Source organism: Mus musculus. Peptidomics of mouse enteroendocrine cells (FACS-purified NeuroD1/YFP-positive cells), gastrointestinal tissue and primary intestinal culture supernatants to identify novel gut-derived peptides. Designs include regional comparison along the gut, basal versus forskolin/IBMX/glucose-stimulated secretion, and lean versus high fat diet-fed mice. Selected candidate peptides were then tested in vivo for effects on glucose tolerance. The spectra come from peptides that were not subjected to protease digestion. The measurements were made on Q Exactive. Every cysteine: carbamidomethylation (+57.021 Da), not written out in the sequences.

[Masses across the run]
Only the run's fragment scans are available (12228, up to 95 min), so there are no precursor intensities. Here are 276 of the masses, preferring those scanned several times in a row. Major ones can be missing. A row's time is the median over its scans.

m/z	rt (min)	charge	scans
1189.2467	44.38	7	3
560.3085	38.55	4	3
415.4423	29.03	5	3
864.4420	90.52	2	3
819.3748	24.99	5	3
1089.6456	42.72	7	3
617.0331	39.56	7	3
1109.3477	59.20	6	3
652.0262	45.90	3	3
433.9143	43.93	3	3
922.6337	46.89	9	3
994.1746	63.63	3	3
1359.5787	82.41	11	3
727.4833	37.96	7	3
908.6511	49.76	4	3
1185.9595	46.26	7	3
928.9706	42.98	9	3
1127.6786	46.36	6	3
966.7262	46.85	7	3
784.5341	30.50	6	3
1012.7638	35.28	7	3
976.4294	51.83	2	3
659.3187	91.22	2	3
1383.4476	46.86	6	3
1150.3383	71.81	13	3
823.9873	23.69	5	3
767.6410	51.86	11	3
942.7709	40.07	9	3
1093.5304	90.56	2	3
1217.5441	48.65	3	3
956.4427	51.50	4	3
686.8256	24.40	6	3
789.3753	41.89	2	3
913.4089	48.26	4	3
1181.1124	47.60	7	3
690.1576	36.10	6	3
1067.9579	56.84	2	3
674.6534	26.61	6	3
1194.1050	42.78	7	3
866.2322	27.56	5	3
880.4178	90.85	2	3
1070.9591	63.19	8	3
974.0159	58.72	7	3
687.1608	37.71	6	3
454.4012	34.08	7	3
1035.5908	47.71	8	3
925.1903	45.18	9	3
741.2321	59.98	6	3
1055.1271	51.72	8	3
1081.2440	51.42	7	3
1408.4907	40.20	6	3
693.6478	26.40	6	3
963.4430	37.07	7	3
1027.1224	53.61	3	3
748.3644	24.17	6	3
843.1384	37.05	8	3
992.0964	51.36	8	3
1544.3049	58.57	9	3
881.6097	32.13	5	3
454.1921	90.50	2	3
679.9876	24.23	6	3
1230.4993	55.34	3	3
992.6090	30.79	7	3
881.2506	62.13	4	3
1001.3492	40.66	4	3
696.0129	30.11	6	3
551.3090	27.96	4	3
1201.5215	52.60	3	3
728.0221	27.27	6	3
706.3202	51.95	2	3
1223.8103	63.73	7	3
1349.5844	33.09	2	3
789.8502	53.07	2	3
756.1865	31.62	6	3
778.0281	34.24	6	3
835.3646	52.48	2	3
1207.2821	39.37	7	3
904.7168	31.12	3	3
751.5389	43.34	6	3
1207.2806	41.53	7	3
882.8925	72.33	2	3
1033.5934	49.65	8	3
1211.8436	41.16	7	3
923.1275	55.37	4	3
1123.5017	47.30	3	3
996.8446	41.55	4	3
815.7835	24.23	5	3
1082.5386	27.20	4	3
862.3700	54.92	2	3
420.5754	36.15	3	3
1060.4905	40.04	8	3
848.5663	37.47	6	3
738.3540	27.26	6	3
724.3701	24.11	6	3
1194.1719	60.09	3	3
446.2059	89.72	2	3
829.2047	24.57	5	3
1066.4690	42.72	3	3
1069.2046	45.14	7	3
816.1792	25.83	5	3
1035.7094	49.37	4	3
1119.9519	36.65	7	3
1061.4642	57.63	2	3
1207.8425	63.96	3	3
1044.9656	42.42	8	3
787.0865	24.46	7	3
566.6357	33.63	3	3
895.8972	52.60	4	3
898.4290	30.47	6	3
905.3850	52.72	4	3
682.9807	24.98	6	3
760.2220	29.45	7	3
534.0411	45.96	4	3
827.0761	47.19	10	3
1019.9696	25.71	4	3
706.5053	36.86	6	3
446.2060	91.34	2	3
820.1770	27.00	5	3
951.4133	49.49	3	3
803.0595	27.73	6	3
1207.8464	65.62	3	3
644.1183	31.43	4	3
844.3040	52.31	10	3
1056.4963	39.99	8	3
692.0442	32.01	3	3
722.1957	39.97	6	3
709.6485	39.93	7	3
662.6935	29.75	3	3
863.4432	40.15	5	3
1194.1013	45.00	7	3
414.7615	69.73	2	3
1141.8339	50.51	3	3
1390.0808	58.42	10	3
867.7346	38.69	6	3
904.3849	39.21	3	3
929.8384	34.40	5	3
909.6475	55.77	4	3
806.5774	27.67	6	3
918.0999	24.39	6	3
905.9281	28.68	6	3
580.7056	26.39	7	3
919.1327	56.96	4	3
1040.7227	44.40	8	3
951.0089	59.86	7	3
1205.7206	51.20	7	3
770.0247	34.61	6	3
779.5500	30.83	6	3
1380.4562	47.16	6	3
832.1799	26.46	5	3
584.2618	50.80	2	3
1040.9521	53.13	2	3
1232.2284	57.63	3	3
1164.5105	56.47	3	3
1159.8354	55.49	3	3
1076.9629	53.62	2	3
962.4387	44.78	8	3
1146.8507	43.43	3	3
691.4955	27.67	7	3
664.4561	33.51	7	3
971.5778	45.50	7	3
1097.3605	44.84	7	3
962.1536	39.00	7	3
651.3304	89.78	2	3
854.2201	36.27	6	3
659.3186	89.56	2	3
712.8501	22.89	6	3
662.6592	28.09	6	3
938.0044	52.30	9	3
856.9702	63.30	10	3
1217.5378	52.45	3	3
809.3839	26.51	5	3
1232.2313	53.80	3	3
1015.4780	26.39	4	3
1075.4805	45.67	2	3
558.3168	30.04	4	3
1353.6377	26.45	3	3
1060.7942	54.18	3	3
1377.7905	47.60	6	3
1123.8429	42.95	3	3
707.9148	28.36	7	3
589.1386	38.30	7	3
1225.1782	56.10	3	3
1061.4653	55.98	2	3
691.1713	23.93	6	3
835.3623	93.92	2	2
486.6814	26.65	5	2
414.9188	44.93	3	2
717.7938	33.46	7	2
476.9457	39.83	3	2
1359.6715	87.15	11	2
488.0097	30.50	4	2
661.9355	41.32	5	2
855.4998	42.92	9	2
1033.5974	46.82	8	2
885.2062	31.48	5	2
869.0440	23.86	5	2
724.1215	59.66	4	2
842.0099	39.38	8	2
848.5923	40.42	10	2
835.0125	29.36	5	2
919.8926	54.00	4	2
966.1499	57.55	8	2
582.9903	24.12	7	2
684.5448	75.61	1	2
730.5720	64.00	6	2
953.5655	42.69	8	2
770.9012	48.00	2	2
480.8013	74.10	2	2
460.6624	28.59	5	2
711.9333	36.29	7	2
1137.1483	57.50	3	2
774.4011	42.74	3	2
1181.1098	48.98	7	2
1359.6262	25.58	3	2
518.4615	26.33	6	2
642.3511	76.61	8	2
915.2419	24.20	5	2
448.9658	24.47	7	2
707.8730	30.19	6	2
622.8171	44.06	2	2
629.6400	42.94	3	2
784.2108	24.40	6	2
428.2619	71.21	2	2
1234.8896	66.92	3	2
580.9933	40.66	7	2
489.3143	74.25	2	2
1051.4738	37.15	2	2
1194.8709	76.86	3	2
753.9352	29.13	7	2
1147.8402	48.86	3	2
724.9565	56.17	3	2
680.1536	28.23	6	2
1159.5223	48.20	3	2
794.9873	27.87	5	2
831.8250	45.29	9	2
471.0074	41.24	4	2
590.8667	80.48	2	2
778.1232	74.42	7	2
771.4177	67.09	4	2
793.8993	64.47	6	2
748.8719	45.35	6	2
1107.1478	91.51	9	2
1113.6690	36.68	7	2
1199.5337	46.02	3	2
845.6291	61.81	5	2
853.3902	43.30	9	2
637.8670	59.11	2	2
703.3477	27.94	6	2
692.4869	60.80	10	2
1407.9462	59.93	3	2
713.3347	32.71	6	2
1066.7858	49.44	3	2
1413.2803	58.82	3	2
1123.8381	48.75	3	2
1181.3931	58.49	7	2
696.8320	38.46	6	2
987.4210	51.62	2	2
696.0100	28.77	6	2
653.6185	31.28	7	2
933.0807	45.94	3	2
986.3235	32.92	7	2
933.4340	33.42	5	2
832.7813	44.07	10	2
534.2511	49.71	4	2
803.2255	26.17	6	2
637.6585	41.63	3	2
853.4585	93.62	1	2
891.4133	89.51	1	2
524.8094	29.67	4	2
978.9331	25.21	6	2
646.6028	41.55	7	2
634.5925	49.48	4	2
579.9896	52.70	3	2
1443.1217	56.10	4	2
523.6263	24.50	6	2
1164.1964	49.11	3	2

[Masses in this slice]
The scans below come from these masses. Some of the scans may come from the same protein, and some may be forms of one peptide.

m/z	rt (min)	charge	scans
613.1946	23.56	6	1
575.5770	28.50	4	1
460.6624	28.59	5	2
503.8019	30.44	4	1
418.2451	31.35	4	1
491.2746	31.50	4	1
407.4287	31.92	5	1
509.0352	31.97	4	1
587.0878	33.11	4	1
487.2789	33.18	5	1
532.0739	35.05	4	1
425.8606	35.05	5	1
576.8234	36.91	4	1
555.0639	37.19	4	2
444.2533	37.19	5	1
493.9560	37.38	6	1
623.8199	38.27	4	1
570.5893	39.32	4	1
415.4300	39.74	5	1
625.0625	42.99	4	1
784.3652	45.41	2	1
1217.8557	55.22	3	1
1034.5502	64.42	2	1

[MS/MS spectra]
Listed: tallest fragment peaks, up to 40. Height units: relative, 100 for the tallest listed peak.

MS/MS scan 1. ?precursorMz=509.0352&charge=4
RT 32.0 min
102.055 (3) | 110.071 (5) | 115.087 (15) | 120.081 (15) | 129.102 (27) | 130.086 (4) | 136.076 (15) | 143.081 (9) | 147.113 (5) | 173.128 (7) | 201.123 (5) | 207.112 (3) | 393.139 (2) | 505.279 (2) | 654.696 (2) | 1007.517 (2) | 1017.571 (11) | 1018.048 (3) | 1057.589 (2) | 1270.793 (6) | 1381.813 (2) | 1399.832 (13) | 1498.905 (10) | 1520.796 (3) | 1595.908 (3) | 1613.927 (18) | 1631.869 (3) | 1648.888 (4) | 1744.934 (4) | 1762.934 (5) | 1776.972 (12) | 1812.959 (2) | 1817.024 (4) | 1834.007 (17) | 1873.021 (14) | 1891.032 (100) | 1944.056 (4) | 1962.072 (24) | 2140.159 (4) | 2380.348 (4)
Matched peaks:
ion	m/z
y1	147.113
y11	1270.793
y12	1399.832
y13	1498.905
y14	1613.927
y16	1834.007
y17	1891.032
y18	1962.072
y18+++	654.696
b2	143.081
y1-H2O	129.102
y1-NH3	130.086
y12-H2O	1381.813
y14-H2O	1595.908
y17-H2O	1873.021
y18-H2O	1944.056
a2	115.087
GGYD internal	393.139
E immonium	102.055
Y immonium	136.076
Possible identities: {"AAGGYDVEKNNSRIKLGLK": "very high, 99%"}
From: Histone H1.5 (H1-5, P43276)

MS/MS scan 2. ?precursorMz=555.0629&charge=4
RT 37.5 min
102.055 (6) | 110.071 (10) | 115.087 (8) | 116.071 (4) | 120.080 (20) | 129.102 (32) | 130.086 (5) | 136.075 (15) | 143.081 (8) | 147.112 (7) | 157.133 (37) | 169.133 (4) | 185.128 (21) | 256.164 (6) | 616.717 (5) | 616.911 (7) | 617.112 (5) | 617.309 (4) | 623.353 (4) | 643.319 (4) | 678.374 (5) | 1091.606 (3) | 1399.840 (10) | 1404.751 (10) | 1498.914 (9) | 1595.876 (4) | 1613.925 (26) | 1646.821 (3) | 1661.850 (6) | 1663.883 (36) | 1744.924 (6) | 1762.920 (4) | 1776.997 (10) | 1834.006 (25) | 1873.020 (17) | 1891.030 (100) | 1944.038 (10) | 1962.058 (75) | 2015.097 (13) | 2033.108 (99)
Compared with scan 1, this peptide measures about 184.11 Da heavier. Recurring here: scan 1's y1, y12, y13, y14, y16, y17 and y18.
Matched peaks:
ion	m/z
y1	147.112
y12	1399.840
y13	1498.914
y14	1613.925
y15	1776.997
y16	1834.006
y17	1891.030
y18	1962.058
y19	2033.108
y19+++	678.374
b2	185.128
b3	256.164
y1-H2O	129.102
y1-NH3	130.086
y17-H2O	1873.020
y19-H2O	2015.097
a2	157.133
AA-CO internal	115.087
AA internal	143.081
E immonium	102.055
Y immonium	136.075
Possible identities: {"ALAAGGYDVEKNNSRIKLGLK": "high, 90%"}
From: Histone H1.5 (H1-5, P43276)

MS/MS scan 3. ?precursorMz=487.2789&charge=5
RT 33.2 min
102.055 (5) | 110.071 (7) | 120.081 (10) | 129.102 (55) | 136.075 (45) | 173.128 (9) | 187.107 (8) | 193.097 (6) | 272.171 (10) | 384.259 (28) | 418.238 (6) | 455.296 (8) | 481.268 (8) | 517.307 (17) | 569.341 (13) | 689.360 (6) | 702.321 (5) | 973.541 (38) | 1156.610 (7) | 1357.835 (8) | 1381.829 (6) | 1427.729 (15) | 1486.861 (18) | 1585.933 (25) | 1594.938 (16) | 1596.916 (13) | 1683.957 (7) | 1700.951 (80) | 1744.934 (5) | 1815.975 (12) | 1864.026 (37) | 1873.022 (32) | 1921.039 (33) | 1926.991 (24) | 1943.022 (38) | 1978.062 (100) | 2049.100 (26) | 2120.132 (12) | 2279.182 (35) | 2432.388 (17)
Matched peaks:
ion	m/z
y12	1357.835
y13	1486.861
y14	1585.933
y15	1700.951
y16	1864.026
y17	1921.039
y18	1978.062
y19	2049.100
y20	2120.132
b4	384.259
b5	455.296
b7	569.341
E immonium	102.055
Y immonium	136.075
Possible identities: {"KALAAGGYDVEKNNSRIKLGLKS": "high, 90%"}
From: Histone H1.5 (H1-5, P43276)

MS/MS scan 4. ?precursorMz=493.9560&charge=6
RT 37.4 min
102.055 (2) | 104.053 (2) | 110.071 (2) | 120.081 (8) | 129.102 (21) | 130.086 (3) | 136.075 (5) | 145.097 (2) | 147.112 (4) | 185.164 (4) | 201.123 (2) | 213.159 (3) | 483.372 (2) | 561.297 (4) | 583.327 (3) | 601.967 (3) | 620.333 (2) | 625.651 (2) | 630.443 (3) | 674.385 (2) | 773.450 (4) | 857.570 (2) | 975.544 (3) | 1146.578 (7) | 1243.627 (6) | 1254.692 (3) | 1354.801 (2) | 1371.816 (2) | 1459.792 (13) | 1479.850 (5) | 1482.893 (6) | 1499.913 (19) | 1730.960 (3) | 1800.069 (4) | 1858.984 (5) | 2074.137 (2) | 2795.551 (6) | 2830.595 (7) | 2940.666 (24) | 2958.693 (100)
Matched peaks:
ion	m/z
y1	147.112
y12	1499.913
y15	1858.984
y15+++	620.333
y17	2074.137
b12	1459.792
y1-H2O	129.102
y1-NH3	130.086
y12-NH3	1482.893
b23-NH3	2795.551
prec++	1479.850
prec	2958.693
E immonium	102.055
F immonium	120.081
Y immonium	136.075
Possible identities: {"IRKLFNLSKEDDVRQYVVRKPLNK": "low, 60%"}
From: Small ribosomal subunit protein eS6 (Rps6, P62754), if the peptide is right

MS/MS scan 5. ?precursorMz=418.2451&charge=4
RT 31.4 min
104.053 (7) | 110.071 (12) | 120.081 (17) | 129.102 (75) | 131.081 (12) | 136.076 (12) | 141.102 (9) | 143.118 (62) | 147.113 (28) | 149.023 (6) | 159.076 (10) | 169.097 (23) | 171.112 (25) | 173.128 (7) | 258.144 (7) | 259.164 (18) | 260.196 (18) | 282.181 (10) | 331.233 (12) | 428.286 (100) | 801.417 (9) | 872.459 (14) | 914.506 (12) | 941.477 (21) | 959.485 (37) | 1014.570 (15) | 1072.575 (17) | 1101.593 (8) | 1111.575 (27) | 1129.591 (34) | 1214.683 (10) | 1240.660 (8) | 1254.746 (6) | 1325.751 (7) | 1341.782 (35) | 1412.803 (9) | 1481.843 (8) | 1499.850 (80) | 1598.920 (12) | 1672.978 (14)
Matched peaks:
ion	m/z
y1	147.113
y2	260.196
y3	331.233
y4	428.286
y12	1254.746
y13	1341.782
y15	1499.850
y16	1598.920
b2	171.112
b3	258.144
b12	1129.591
y1-H2O	129.102
y15-H2O	1481.843
b12-H2O	1111.575
a2	143.118
a12	1101.593
SA-CO internal	131.081
PA-CO internal	141.102
SA internal	159.076
PA internal	169.097
LPA internal	282.181
Possible identities: {"AVSASKERGGVSLPALK": "very high, 99%"}
From: Histone H1.5 (H1-5, P43276)

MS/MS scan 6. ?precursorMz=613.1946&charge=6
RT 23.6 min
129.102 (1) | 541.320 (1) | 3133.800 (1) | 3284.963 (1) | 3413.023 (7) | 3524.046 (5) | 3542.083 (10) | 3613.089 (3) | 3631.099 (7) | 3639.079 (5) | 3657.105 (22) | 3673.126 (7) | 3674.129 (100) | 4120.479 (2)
Matched peaks: no ion series assigned
Possible identities: no reliable match

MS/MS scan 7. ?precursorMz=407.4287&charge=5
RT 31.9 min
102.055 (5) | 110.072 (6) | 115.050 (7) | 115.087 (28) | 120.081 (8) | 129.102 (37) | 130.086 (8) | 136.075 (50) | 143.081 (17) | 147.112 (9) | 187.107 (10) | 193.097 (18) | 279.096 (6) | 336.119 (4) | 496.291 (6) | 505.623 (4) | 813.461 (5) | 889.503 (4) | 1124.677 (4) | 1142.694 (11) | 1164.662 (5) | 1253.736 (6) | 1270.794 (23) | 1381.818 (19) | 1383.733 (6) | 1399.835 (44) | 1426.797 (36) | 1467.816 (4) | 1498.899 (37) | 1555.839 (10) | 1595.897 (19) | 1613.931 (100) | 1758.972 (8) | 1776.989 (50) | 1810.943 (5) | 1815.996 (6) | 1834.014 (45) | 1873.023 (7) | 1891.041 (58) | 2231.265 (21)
Same neutral mass as scan 1, in a different charge state and at about the same time. The peaks in common include that scan's b2, y1, y11, y12, y13, y14, y16 and y17.
Matched peaks:
ion	m/z
y1	147.112
y10	1142.694
y11	1270.794
y12	1399.835
y13	1498.899
y14	1613.931
y15	1776.989
y16	1834.014
y17	1891.041
b2	143.081
y1-H2O	129.102
y1-NH3	130.086
y10-H2O	1124.677
y12-H2O	1381.818
y15-H2O	1758.972
y16-H2O	1815.996
y17-H2O	1873.023
a2	115.087
GG internal	115.050
YD internal	279.096
GYD internal	336.119
E immonium	102.055
Y immonium	136.075
Possible identities: {"AAGGYDVEKNNSRIKLGLK": "very high, 99%"}
From: Histone H1.5 (H1-5, P43276)

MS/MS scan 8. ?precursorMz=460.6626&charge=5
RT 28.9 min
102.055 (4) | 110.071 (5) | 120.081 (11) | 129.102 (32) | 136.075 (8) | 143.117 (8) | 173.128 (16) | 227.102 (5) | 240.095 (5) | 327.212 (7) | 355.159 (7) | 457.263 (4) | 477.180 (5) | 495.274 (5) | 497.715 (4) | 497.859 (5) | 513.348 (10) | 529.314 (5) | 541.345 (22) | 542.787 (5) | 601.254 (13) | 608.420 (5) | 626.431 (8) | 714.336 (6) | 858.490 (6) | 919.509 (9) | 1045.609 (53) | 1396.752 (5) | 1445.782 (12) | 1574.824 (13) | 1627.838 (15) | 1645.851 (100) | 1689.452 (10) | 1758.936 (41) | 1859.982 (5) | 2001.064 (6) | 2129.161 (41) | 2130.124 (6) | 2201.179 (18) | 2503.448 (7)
Matched peaks:
ion	m/z
y10	1045.609
y13	1445.782
y14	1574.824
y15	1645.851
y16	1758.936
y17	1859.982
y19	2129.161
b3	327.212
b5	541.345
y15-H2O	1627.838
a2	143.117
a5	513.348
prec-NH3^5	457.263
E immonium	102.055
Possible identities: {"GIRLTIAEERDKRLAAKQSSG": "high, 90%"}
From: Small ribosomal subunit protein eS4 (Rps4x, P62702)

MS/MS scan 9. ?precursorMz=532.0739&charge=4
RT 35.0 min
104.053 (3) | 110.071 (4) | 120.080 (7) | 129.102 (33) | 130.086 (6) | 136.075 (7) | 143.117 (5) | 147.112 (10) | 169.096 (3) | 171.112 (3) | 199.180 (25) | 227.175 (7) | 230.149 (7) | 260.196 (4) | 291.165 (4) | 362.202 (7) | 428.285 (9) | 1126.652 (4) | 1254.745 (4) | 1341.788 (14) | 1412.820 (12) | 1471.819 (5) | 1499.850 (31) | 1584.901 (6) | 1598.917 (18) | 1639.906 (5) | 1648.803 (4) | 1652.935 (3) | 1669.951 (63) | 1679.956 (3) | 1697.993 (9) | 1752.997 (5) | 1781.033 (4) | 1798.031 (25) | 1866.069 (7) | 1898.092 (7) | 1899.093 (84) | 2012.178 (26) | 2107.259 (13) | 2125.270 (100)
Compared with scan 5, the neutral mass is about 455.32 Da heavier. Recurring here: scan 5's y1, y2, y4, y12, y15 and y16. Shifted by that mass: that scan's b12 to 1584.901 (b16 here).
Matched peaks:
ion	m/z
y1	147.112
y2	260.196
y4	428.285
y11	1126.652
y12	1254.745
y14	1412.820
y15	1499.850
y16	1598.917
y17	1669.951
y19	1899.093
y20	2012.178
b2	227.175
b13	1341.788
b16	1584.901
b17	1697.993
b19	1866.069
y1-H2O	129.102
y1-NH3	130.086
y17-NH3	1652.935
y18-NH3	1781.033
a2	199.180
prec	2125.270
AV-CO internal	143.117
PA internal	169.096
AV internal	171.112
TK internal	230.149
Possible identities: {"LITKAVSASKERGGVSLPALK": "very high, 99%"}
From: Histone H1.5 (H1-5, P43276)

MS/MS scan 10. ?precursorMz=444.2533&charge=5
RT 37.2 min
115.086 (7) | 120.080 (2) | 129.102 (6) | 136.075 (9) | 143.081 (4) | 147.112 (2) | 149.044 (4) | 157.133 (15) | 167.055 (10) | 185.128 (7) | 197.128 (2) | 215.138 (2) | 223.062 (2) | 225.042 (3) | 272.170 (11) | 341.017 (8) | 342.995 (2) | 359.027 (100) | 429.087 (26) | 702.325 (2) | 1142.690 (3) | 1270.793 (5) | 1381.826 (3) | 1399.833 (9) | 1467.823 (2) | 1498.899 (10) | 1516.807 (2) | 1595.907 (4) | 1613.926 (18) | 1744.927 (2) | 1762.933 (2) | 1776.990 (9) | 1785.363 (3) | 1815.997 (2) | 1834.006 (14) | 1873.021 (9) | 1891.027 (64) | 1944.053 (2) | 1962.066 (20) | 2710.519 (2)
The same neutral mass as scan 2, at another charge and at about the same time. Shared peaks include that scan's y1, y12, y13, y14, y15, y16, y17 and y18.
Matched peaks:
ion	m/z
y1	147.112
y10	1142.690
y11	1270.793
y12	1399.833
y13	1498.899
y14	1613.926
y15	1776.990
y16	1834.006
y17	1891.027
y18	1962.066
b2	185.128
y1-H2O	129.102
y12-H2O	1381.826
y14-H2O	1595.907
y16-H2O	1815.997
y17-H2O	1873.021
y18-H2O	1944.053
a2	157.133
AA-CO internal	115.086
AA internal	143.081
Y immonium	136.075
Possible identities: {"ALAAGGYDVEKNNSRIKLGLK": "very high, 99%"}
From: Histone H1.5 (H1-5, P43276)

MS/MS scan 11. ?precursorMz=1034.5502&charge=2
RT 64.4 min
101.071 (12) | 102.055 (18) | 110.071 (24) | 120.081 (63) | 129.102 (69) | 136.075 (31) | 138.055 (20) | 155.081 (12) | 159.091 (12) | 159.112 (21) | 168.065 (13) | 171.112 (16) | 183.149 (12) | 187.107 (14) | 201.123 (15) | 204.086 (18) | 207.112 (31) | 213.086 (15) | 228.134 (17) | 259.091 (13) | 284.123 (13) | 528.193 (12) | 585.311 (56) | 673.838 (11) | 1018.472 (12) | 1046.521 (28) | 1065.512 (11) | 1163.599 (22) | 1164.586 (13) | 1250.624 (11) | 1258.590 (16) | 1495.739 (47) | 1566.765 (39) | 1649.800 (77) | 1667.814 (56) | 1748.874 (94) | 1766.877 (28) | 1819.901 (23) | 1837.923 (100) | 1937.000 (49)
Matched peaks:
ion	m/z
b4	585.311
b10	1163.599
b13	1495.739
b14	1566.765
b15	1667.814
b16	1766.877
b17	1837.923
b18	1937.000
b12-H2O++	673.838
b15-H2O	1649.800
b16-H2O	1748.874
b17-H2O	1819.901
VS-CO internal	159.112
VA internal	171.112
VS internal	187.107
TV internal	201.123
E immonium	102.055
W immonium	159.091
Possible identities: {"LRWEPPPSTVSNMATVAVL": "high, 90%"}
From: H-2 class I histocompatibility antigen, K-B alpha chain (H2-K1, P01901)

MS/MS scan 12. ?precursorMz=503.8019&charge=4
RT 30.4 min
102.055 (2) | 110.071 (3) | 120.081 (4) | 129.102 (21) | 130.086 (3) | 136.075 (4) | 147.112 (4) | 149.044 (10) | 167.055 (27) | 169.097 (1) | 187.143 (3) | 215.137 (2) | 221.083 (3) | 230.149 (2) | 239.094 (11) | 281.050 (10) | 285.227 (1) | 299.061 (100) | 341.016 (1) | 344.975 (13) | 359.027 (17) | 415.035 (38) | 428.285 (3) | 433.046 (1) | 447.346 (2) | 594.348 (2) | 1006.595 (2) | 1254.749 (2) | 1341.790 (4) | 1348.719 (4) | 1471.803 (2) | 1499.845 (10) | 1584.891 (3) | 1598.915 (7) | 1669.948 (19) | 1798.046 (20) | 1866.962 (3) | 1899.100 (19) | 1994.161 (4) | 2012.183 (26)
Relative to scan 9, the neutral mass is about 113.09 Da lighter. Recurring here: scan 9's y1, y4, y12, y15, y16, y17 and y19. Moved by the same mass: that scan's b16 to 1471.803 (b15 here), b17 to 1584.891 (b16 here).
Matched peaks:
ion	m/z
y1	147.112
y4	428.285
y12	1254.749
y13	1341.790
y15	1499.845
y16	1598.915
y17	1669.948
y18	1798.046
y19	1899.100
b2	215.137
b15	1471.803
b16	1584.891
y1-H2O	129.102
y1-NH3	130.086
a2	187.143
prec++	1006.595
prec	2012.183
E immonium	102.055
Possible identities: {"ITKAVSASKERGGVSLPALK": "very high, 99%"}
From: Histone H1.5 (H1-5, P43276)

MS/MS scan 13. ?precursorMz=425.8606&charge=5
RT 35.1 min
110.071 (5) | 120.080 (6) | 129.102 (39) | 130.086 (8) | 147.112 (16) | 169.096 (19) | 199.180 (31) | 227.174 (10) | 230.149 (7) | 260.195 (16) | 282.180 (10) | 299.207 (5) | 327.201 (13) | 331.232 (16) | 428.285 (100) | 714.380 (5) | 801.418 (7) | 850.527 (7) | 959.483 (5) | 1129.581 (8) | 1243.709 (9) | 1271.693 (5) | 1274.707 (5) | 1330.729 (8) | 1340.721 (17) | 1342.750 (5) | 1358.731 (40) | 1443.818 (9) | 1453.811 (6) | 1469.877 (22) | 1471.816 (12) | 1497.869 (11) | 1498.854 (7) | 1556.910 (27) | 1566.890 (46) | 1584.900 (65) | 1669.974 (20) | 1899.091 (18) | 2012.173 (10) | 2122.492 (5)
The same neutral mass as scan 9, at another charge and at about the same time. Shared peaks include that scan's b2, b16, y1, y2, y4, y19 and y20.
Matched peaks:
ion	m/z
y1	147.112
y2	260.195
y3	331.232
y4	428.285
y19	1899.091
y20	2012.173
b2	227.174
b15	1497.869
b16	1584.900
y1-H2O	129.102
y1-NH3	130.086
b16-H2O	1566.890
a2	199.180
a15	1469.877
a16	1556.910
PA internal	169.096
TK internal	230.149
LPA internal	282.180
KAV internal	299.207
Possible identities: {"LITKAVSASKERGGVSLPALK": "high, 90%"}
From: Histone H1.5 (H1-5, P43276)

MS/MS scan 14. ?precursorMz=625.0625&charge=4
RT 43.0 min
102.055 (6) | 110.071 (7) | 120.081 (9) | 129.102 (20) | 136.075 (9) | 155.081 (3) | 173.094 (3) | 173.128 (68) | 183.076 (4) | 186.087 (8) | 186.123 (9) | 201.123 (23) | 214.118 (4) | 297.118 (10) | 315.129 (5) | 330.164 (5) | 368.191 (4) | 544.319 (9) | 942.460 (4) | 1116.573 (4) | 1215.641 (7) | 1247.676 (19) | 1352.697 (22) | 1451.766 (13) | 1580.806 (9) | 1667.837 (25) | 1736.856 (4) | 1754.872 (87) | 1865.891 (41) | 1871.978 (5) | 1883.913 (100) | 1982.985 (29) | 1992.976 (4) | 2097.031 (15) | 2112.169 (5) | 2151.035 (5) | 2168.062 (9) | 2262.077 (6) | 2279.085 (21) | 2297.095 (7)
Matched peaks:
ion	m/z
y4	544.319
y9	1116.573
y10	1215.641
y11	1352.697
y12	1451.766
y13	1580.806
y14	1667.837
y15	1754.872
y16	1883.913
y16++	942.460
y17	1982.985
y18	2097.031
y19	2168.062
y20	2297.095
b2	201.123
b3	330.164
y15-H2O	1736.856
y16-H2O	1865.891
y19-NH3	2151.035
y20-H2O	2279.085
a2	173.128
AN internal	186.087
NV-CO internal	186.123
NV internal	214.118
EAN-H2O internal	297.118
EAN internal	315.129
E immonium	102.055
H immonium	110.071
Possible identities: {"SIEANVESSEVHVERATDQLQR": "very high, 99%"}
From: Syntaxin-12 (Stx12, Q9ER00)

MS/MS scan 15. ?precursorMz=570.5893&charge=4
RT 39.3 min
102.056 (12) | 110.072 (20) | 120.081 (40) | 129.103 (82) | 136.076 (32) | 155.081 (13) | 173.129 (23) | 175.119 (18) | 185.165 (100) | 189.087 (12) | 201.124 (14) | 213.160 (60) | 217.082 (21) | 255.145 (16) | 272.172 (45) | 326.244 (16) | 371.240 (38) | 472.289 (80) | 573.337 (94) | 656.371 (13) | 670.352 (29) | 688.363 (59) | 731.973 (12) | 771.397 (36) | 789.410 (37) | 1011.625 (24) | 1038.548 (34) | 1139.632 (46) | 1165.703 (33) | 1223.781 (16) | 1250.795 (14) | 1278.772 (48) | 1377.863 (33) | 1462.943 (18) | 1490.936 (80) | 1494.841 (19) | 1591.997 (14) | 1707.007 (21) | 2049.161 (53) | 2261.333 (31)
Matched peaks:
ion	m/z
y1	175.119
y2	272.172
y3	371.240
y4	472.289
y5	573.337
y6	688.363
y7	789.410
b2	213.160
b3	326.244
b11	1223.781
b14	1490.936
b16	1707.007
y2-NH3	255.145
y6-H2O	670.352
y19-H2O	2049.161
a2	185.165
a14	1462.943
PG internal	155.081
TV-CO internal	173.129
TD-CO internal	189.087
TV internal	201.124
TD internal	217.082
E immonium	102.056
Possible identities: {"LVIVKKGEKDIPGLTDTTVPR": "very high, 99%"}
From: Small ribosomal subunit protein eS6 (Rps6, P62754)

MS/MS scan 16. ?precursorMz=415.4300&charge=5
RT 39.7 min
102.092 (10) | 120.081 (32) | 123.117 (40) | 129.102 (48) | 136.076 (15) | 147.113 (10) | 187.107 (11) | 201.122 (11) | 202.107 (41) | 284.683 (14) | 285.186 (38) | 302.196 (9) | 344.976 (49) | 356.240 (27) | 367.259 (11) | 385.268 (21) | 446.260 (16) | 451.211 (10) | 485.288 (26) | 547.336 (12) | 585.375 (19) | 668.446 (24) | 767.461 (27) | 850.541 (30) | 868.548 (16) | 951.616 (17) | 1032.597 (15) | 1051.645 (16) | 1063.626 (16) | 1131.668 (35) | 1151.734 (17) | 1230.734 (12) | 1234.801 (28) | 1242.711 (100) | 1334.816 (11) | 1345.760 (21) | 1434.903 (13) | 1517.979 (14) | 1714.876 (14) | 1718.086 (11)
Matched peaks:
ion	m/z
y1	147.113
y9	1032.597
y10	1131.668
y11	1230.734
y12	1345.760
y1-H2O	129.102
Possible identities: {"ARGVQDTDVVNRLATAMKK": "high, 90%"}
From: Hexokinase HKDC1 (Hkdc1, Q91W97)

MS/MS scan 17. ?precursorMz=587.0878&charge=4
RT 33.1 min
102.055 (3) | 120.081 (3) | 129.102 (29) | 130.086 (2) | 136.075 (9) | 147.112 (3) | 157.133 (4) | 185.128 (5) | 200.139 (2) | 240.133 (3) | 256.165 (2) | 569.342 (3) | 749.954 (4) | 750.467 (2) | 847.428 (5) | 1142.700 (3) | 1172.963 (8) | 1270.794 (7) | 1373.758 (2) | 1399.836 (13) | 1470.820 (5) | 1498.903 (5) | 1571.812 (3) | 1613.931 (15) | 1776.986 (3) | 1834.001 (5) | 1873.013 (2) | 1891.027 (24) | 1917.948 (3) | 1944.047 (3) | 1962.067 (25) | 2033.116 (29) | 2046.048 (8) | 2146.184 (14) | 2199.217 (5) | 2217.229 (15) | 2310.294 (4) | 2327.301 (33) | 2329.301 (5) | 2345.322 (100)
Relative to scan 3, this peptide measures about 87.04 Da lighter. The peaks in common include that scan's b7. Shifted by that mass: that scan's y12 to 1270.794 (y11 here), y13 to 1399.836 (y12 here), y14 to 1498.903 (y13 here), y15 to 1613.931 (y14 here), y16 to 1776.986 (y15 here).
Matched peaks:
ion	m/z
y1	147.112
y10	1142.700
y11	1270.794
y12	1399.836
y13	1498.903
y13++	749.954
y14	1613.931
y15	1776.986
y16	1834.001
y17	1891.027
y18	1962.067
y19	2033.116
y20	2146.184
y21	2217.229
b2	200.139
b7	569.342
b9	847.428
b21	2199.217
y1-H2O	129.102
y1-NH3	130.086
y17-H2O	1873.013
y18-H2O	1944.047
prec	2345.322
AL-CO internal	157.133
AL internal	185.128
ALA internal	256.165
E immonium	102.055
Y immonium	136.075
Possible identities: {"KALAAGGYDVEKNNSRIKLGLK": "very high, 99%"}
From: Histone H1.5 (H1-5, P43276)

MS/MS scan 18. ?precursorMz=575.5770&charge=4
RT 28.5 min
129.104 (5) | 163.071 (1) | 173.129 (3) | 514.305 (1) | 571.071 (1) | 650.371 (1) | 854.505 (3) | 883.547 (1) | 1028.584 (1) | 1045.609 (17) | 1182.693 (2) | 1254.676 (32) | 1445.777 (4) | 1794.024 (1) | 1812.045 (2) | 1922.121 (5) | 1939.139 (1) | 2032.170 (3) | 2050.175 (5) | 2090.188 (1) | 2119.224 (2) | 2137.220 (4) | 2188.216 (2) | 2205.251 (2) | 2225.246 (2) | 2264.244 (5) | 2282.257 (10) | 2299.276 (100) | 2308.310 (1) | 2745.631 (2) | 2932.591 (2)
Matched peaks:
ion	m/z
y2	163.071
y10	1045.609
y13	1445.777
b8	854.505
b11	1254.676
b16	1794.024
b17	1922.121
b18	2050.175
b19	2137.220
y10-NH3	1028.584
y10-H2O++	514.305
y20-NH3	2225.246
b18-H2O	2032.170
b19-H2O	2119.224
prec-H2O++++	571.071
prec	2299.276
Possible identities: {"GIRLTIAEERDKRLAAKQSSG": "high, 90%"}
From: Small ribosomal subunit protein eS4 (Rps4x, P62702)

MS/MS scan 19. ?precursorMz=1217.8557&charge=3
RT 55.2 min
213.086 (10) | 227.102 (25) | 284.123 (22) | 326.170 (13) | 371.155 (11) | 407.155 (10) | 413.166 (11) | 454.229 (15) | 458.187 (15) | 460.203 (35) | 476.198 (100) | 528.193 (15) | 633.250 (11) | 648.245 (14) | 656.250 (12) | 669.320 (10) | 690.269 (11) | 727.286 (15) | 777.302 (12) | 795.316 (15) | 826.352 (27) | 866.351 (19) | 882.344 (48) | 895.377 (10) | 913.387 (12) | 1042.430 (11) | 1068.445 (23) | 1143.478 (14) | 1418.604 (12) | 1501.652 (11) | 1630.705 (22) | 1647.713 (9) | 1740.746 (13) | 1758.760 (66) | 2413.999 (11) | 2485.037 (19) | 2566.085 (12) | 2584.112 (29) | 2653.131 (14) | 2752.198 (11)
Matched peaks: no ion series assigned
Possible identities: not identified

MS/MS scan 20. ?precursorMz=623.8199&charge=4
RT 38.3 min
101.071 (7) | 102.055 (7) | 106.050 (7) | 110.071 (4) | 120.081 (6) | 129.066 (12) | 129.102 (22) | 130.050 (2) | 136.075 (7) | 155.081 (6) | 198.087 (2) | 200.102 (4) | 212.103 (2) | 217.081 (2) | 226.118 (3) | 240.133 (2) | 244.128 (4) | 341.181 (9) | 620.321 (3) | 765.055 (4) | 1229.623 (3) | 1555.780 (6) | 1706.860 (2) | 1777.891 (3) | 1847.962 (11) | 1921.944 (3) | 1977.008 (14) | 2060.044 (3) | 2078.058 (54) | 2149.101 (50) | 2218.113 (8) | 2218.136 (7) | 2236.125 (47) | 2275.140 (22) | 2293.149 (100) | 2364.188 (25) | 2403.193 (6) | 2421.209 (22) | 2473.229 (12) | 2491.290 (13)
Matched peaks:
ion	m/z
y20	2236.125
y21	2364.188
y22	2421.209
b2	129.066
b11	1229.623
b20	2218.136
b21	2275.140
b22	2403.193
y2-H2O	200.102
a2	101.071
E immonium	102.055
Possible identities: {"AGQNTKEERKSRSSNKSSKNGQA": "high, 90%"}
From: HIRA-interacting protein 3 (Hirip3, Q8BLH7)

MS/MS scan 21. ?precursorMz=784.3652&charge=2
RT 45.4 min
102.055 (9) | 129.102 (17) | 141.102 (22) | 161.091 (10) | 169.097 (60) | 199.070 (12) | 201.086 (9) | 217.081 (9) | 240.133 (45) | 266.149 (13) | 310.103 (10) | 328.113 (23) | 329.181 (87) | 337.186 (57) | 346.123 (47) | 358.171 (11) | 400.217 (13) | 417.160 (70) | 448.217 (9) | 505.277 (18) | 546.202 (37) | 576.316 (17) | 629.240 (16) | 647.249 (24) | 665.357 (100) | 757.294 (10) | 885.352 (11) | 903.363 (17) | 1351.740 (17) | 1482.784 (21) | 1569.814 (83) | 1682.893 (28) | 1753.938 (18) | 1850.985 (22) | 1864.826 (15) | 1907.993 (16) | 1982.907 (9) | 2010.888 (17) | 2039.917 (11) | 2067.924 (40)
Matched peaks:
ion	m/z
y2	161.091
y4	329.181
y5	400.217
y8	665.357
b2	217.081
b3	346.123
b4	417.160
b5	546.202
b6	647.249
b8	903.363
b2-H2O	199.070
b3-H2O	328.113
b6-H2O	629.240
b7-H2O	757.294
b8-H2O	885.352
a1	102.055
PA-CO internal	141.102
PA internal	169.097
EA internal	201.086
PAA internal	240.133
PPA internal	266.149
PPAA internal	337.186
TQQ internal	358.171
PPAAPA internal	505.277
Possible identities: {"[Acetyl]-SSEAETQQPPAAPAAA": "very high, 99%"}
From: Y-box-binding protein 1 (Ybx1, P62960)

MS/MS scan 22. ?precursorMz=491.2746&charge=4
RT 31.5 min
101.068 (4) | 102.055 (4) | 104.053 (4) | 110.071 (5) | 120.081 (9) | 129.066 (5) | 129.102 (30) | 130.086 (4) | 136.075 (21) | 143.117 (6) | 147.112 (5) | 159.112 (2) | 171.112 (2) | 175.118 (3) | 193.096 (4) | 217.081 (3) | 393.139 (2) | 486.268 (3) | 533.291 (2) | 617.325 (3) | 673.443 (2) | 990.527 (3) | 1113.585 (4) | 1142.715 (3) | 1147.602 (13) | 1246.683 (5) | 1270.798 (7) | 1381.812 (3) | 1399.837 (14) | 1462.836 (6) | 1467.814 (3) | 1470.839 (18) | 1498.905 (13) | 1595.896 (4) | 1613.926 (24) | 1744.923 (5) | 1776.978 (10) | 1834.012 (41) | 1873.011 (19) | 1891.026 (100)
Compared with scan 7, this peptide measures about 71.04 Da lighter. Shared peaks include scan 7's y1, y11, y12, y13, y14, y15, y16 and y17.
Matched peaks:
ion	m/z
y1	147.112
y3++	159.112
y11	1270.798
y12	1399.837
y13	1498.905
y14	1613.926
y15	1776.978
y16	1834.012
y17	1891.026
b2	129.066
y1-H2O	129.102
y1-NH3	130.086
y12-H2O	1381.812
y17-H2O	1873.011
LG-CO internal	143.117
LG internal	171.112
GGYD internal	393.139
E immonium	102.055
Y immonium	136.075
Possible identities: {"AGGYDVEKNNSRIKLGLK": "very high, 99%"}
From: Histone H1.5 (H1-5, P43276)

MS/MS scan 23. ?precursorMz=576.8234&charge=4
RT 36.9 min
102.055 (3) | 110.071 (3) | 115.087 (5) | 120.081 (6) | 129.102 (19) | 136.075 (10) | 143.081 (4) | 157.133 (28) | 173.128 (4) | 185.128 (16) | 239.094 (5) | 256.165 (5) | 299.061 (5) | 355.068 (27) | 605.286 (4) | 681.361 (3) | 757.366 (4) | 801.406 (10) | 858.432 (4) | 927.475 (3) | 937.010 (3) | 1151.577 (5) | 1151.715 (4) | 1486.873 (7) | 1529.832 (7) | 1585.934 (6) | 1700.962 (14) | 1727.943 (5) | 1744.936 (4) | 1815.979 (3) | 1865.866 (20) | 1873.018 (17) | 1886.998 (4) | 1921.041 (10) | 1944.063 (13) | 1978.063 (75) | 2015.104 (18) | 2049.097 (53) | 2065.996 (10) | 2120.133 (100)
Against scan 10, the neutral mass is about 87.03 Da heavier. The peaks in common include scan 10's b2. Moved by the same mass: that scan's y12 to 1486.873 (y13 here), y13 to 1585.934 (y14 here), y14 to 1700.962 (y15 here), y16 to 1921.041 (y17 here), y17 to 1978.063 (y18 here).
Matched peaks:
ion	m/z
y13	1486.873
y14	1585.934
y15	1700.962
y17	1921.041
y18	1978.063
y19	2049.097
y20	2120.133
b2	185.128
b3	256.165
a2	157.133
AA-CO internal	115.087
AA internal	143.081
E immonium	102.055
Y immonium	136.075
Possible identities: {"ALAAGGYDVEKNNSRIKLGLKS": "high, 90%"}
From: Histone H1.5 (H1-5, P43276)

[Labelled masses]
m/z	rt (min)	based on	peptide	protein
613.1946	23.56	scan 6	unassigned	-
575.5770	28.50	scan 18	GIRLTIAEERDKRLAAKQSSG	Rps4x
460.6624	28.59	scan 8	GIRLTIAEERDKRLAAKQSSG	Rps4x
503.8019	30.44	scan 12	ITKAVSASKERGGVSLPALK	H1-5
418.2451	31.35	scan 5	AVSASKERGGVSLPALK	H1-5
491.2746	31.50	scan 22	AGGYDVEKNNSRIKLGLK	H1-5
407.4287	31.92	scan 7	AAGGYDVEKNNSRIKLGLK	H1-5
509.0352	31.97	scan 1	AAGGYDVEKNNSRIKLGLK	H1-5
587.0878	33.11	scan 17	KALAAGGYDVEKNNSRIKLGLK	H1-5
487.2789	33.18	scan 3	KALAAGGYDVEKNNSRIKLGLKS	H1-5
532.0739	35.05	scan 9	LITKAVSASKERGGVSLPALK	H1-5
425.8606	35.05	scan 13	LITKAVSASKERGGVSLPALK	H1-5
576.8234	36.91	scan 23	ALAAGGYDVEKNNSRIKLGLKS	H1-5
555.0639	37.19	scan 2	ALAAGGYDVEKNNSRIKLGLK	H1-5
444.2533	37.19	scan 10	ALAAGGYDVEKNNSRIKLGLK	H1-5
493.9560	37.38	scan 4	IRKLFNLSKEDDVRQYVVRKPLNK (uncertain)	Rps6, if the peptide is right
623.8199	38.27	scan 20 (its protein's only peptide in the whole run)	AGQNTKEERKSRSSNKSSKNGQA	Hirip3 (rests on one peptide)
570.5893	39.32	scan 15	LVIVKKGEKDIPGLTDTTVPR	Rps6
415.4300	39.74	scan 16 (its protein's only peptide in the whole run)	ARGVQDTDVVNRLATAMKK	Hkdc1 (rests on one peptide)
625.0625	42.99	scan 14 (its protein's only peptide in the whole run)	SIEANVESSEVHVERATDQLQR	Stx12 (rests on one peptide)
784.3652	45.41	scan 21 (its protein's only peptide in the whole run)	[Acetyl]-SSEAETQQPPAAPAAA	Ybx1 (rests on one peptide)
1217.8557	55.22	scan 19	unassigned	-
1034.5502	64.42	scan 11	LRWEPPPSTVSNMATVAVL	H2-K1

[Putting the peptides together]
- Scans 1, 2, 3, 5, 7, 9, 10, 12, 13, 17, 22 and 23: 9 peptides of Histone H1.5 (H1-5, P43276). These scans cover residues 43-86 of its 223 residues.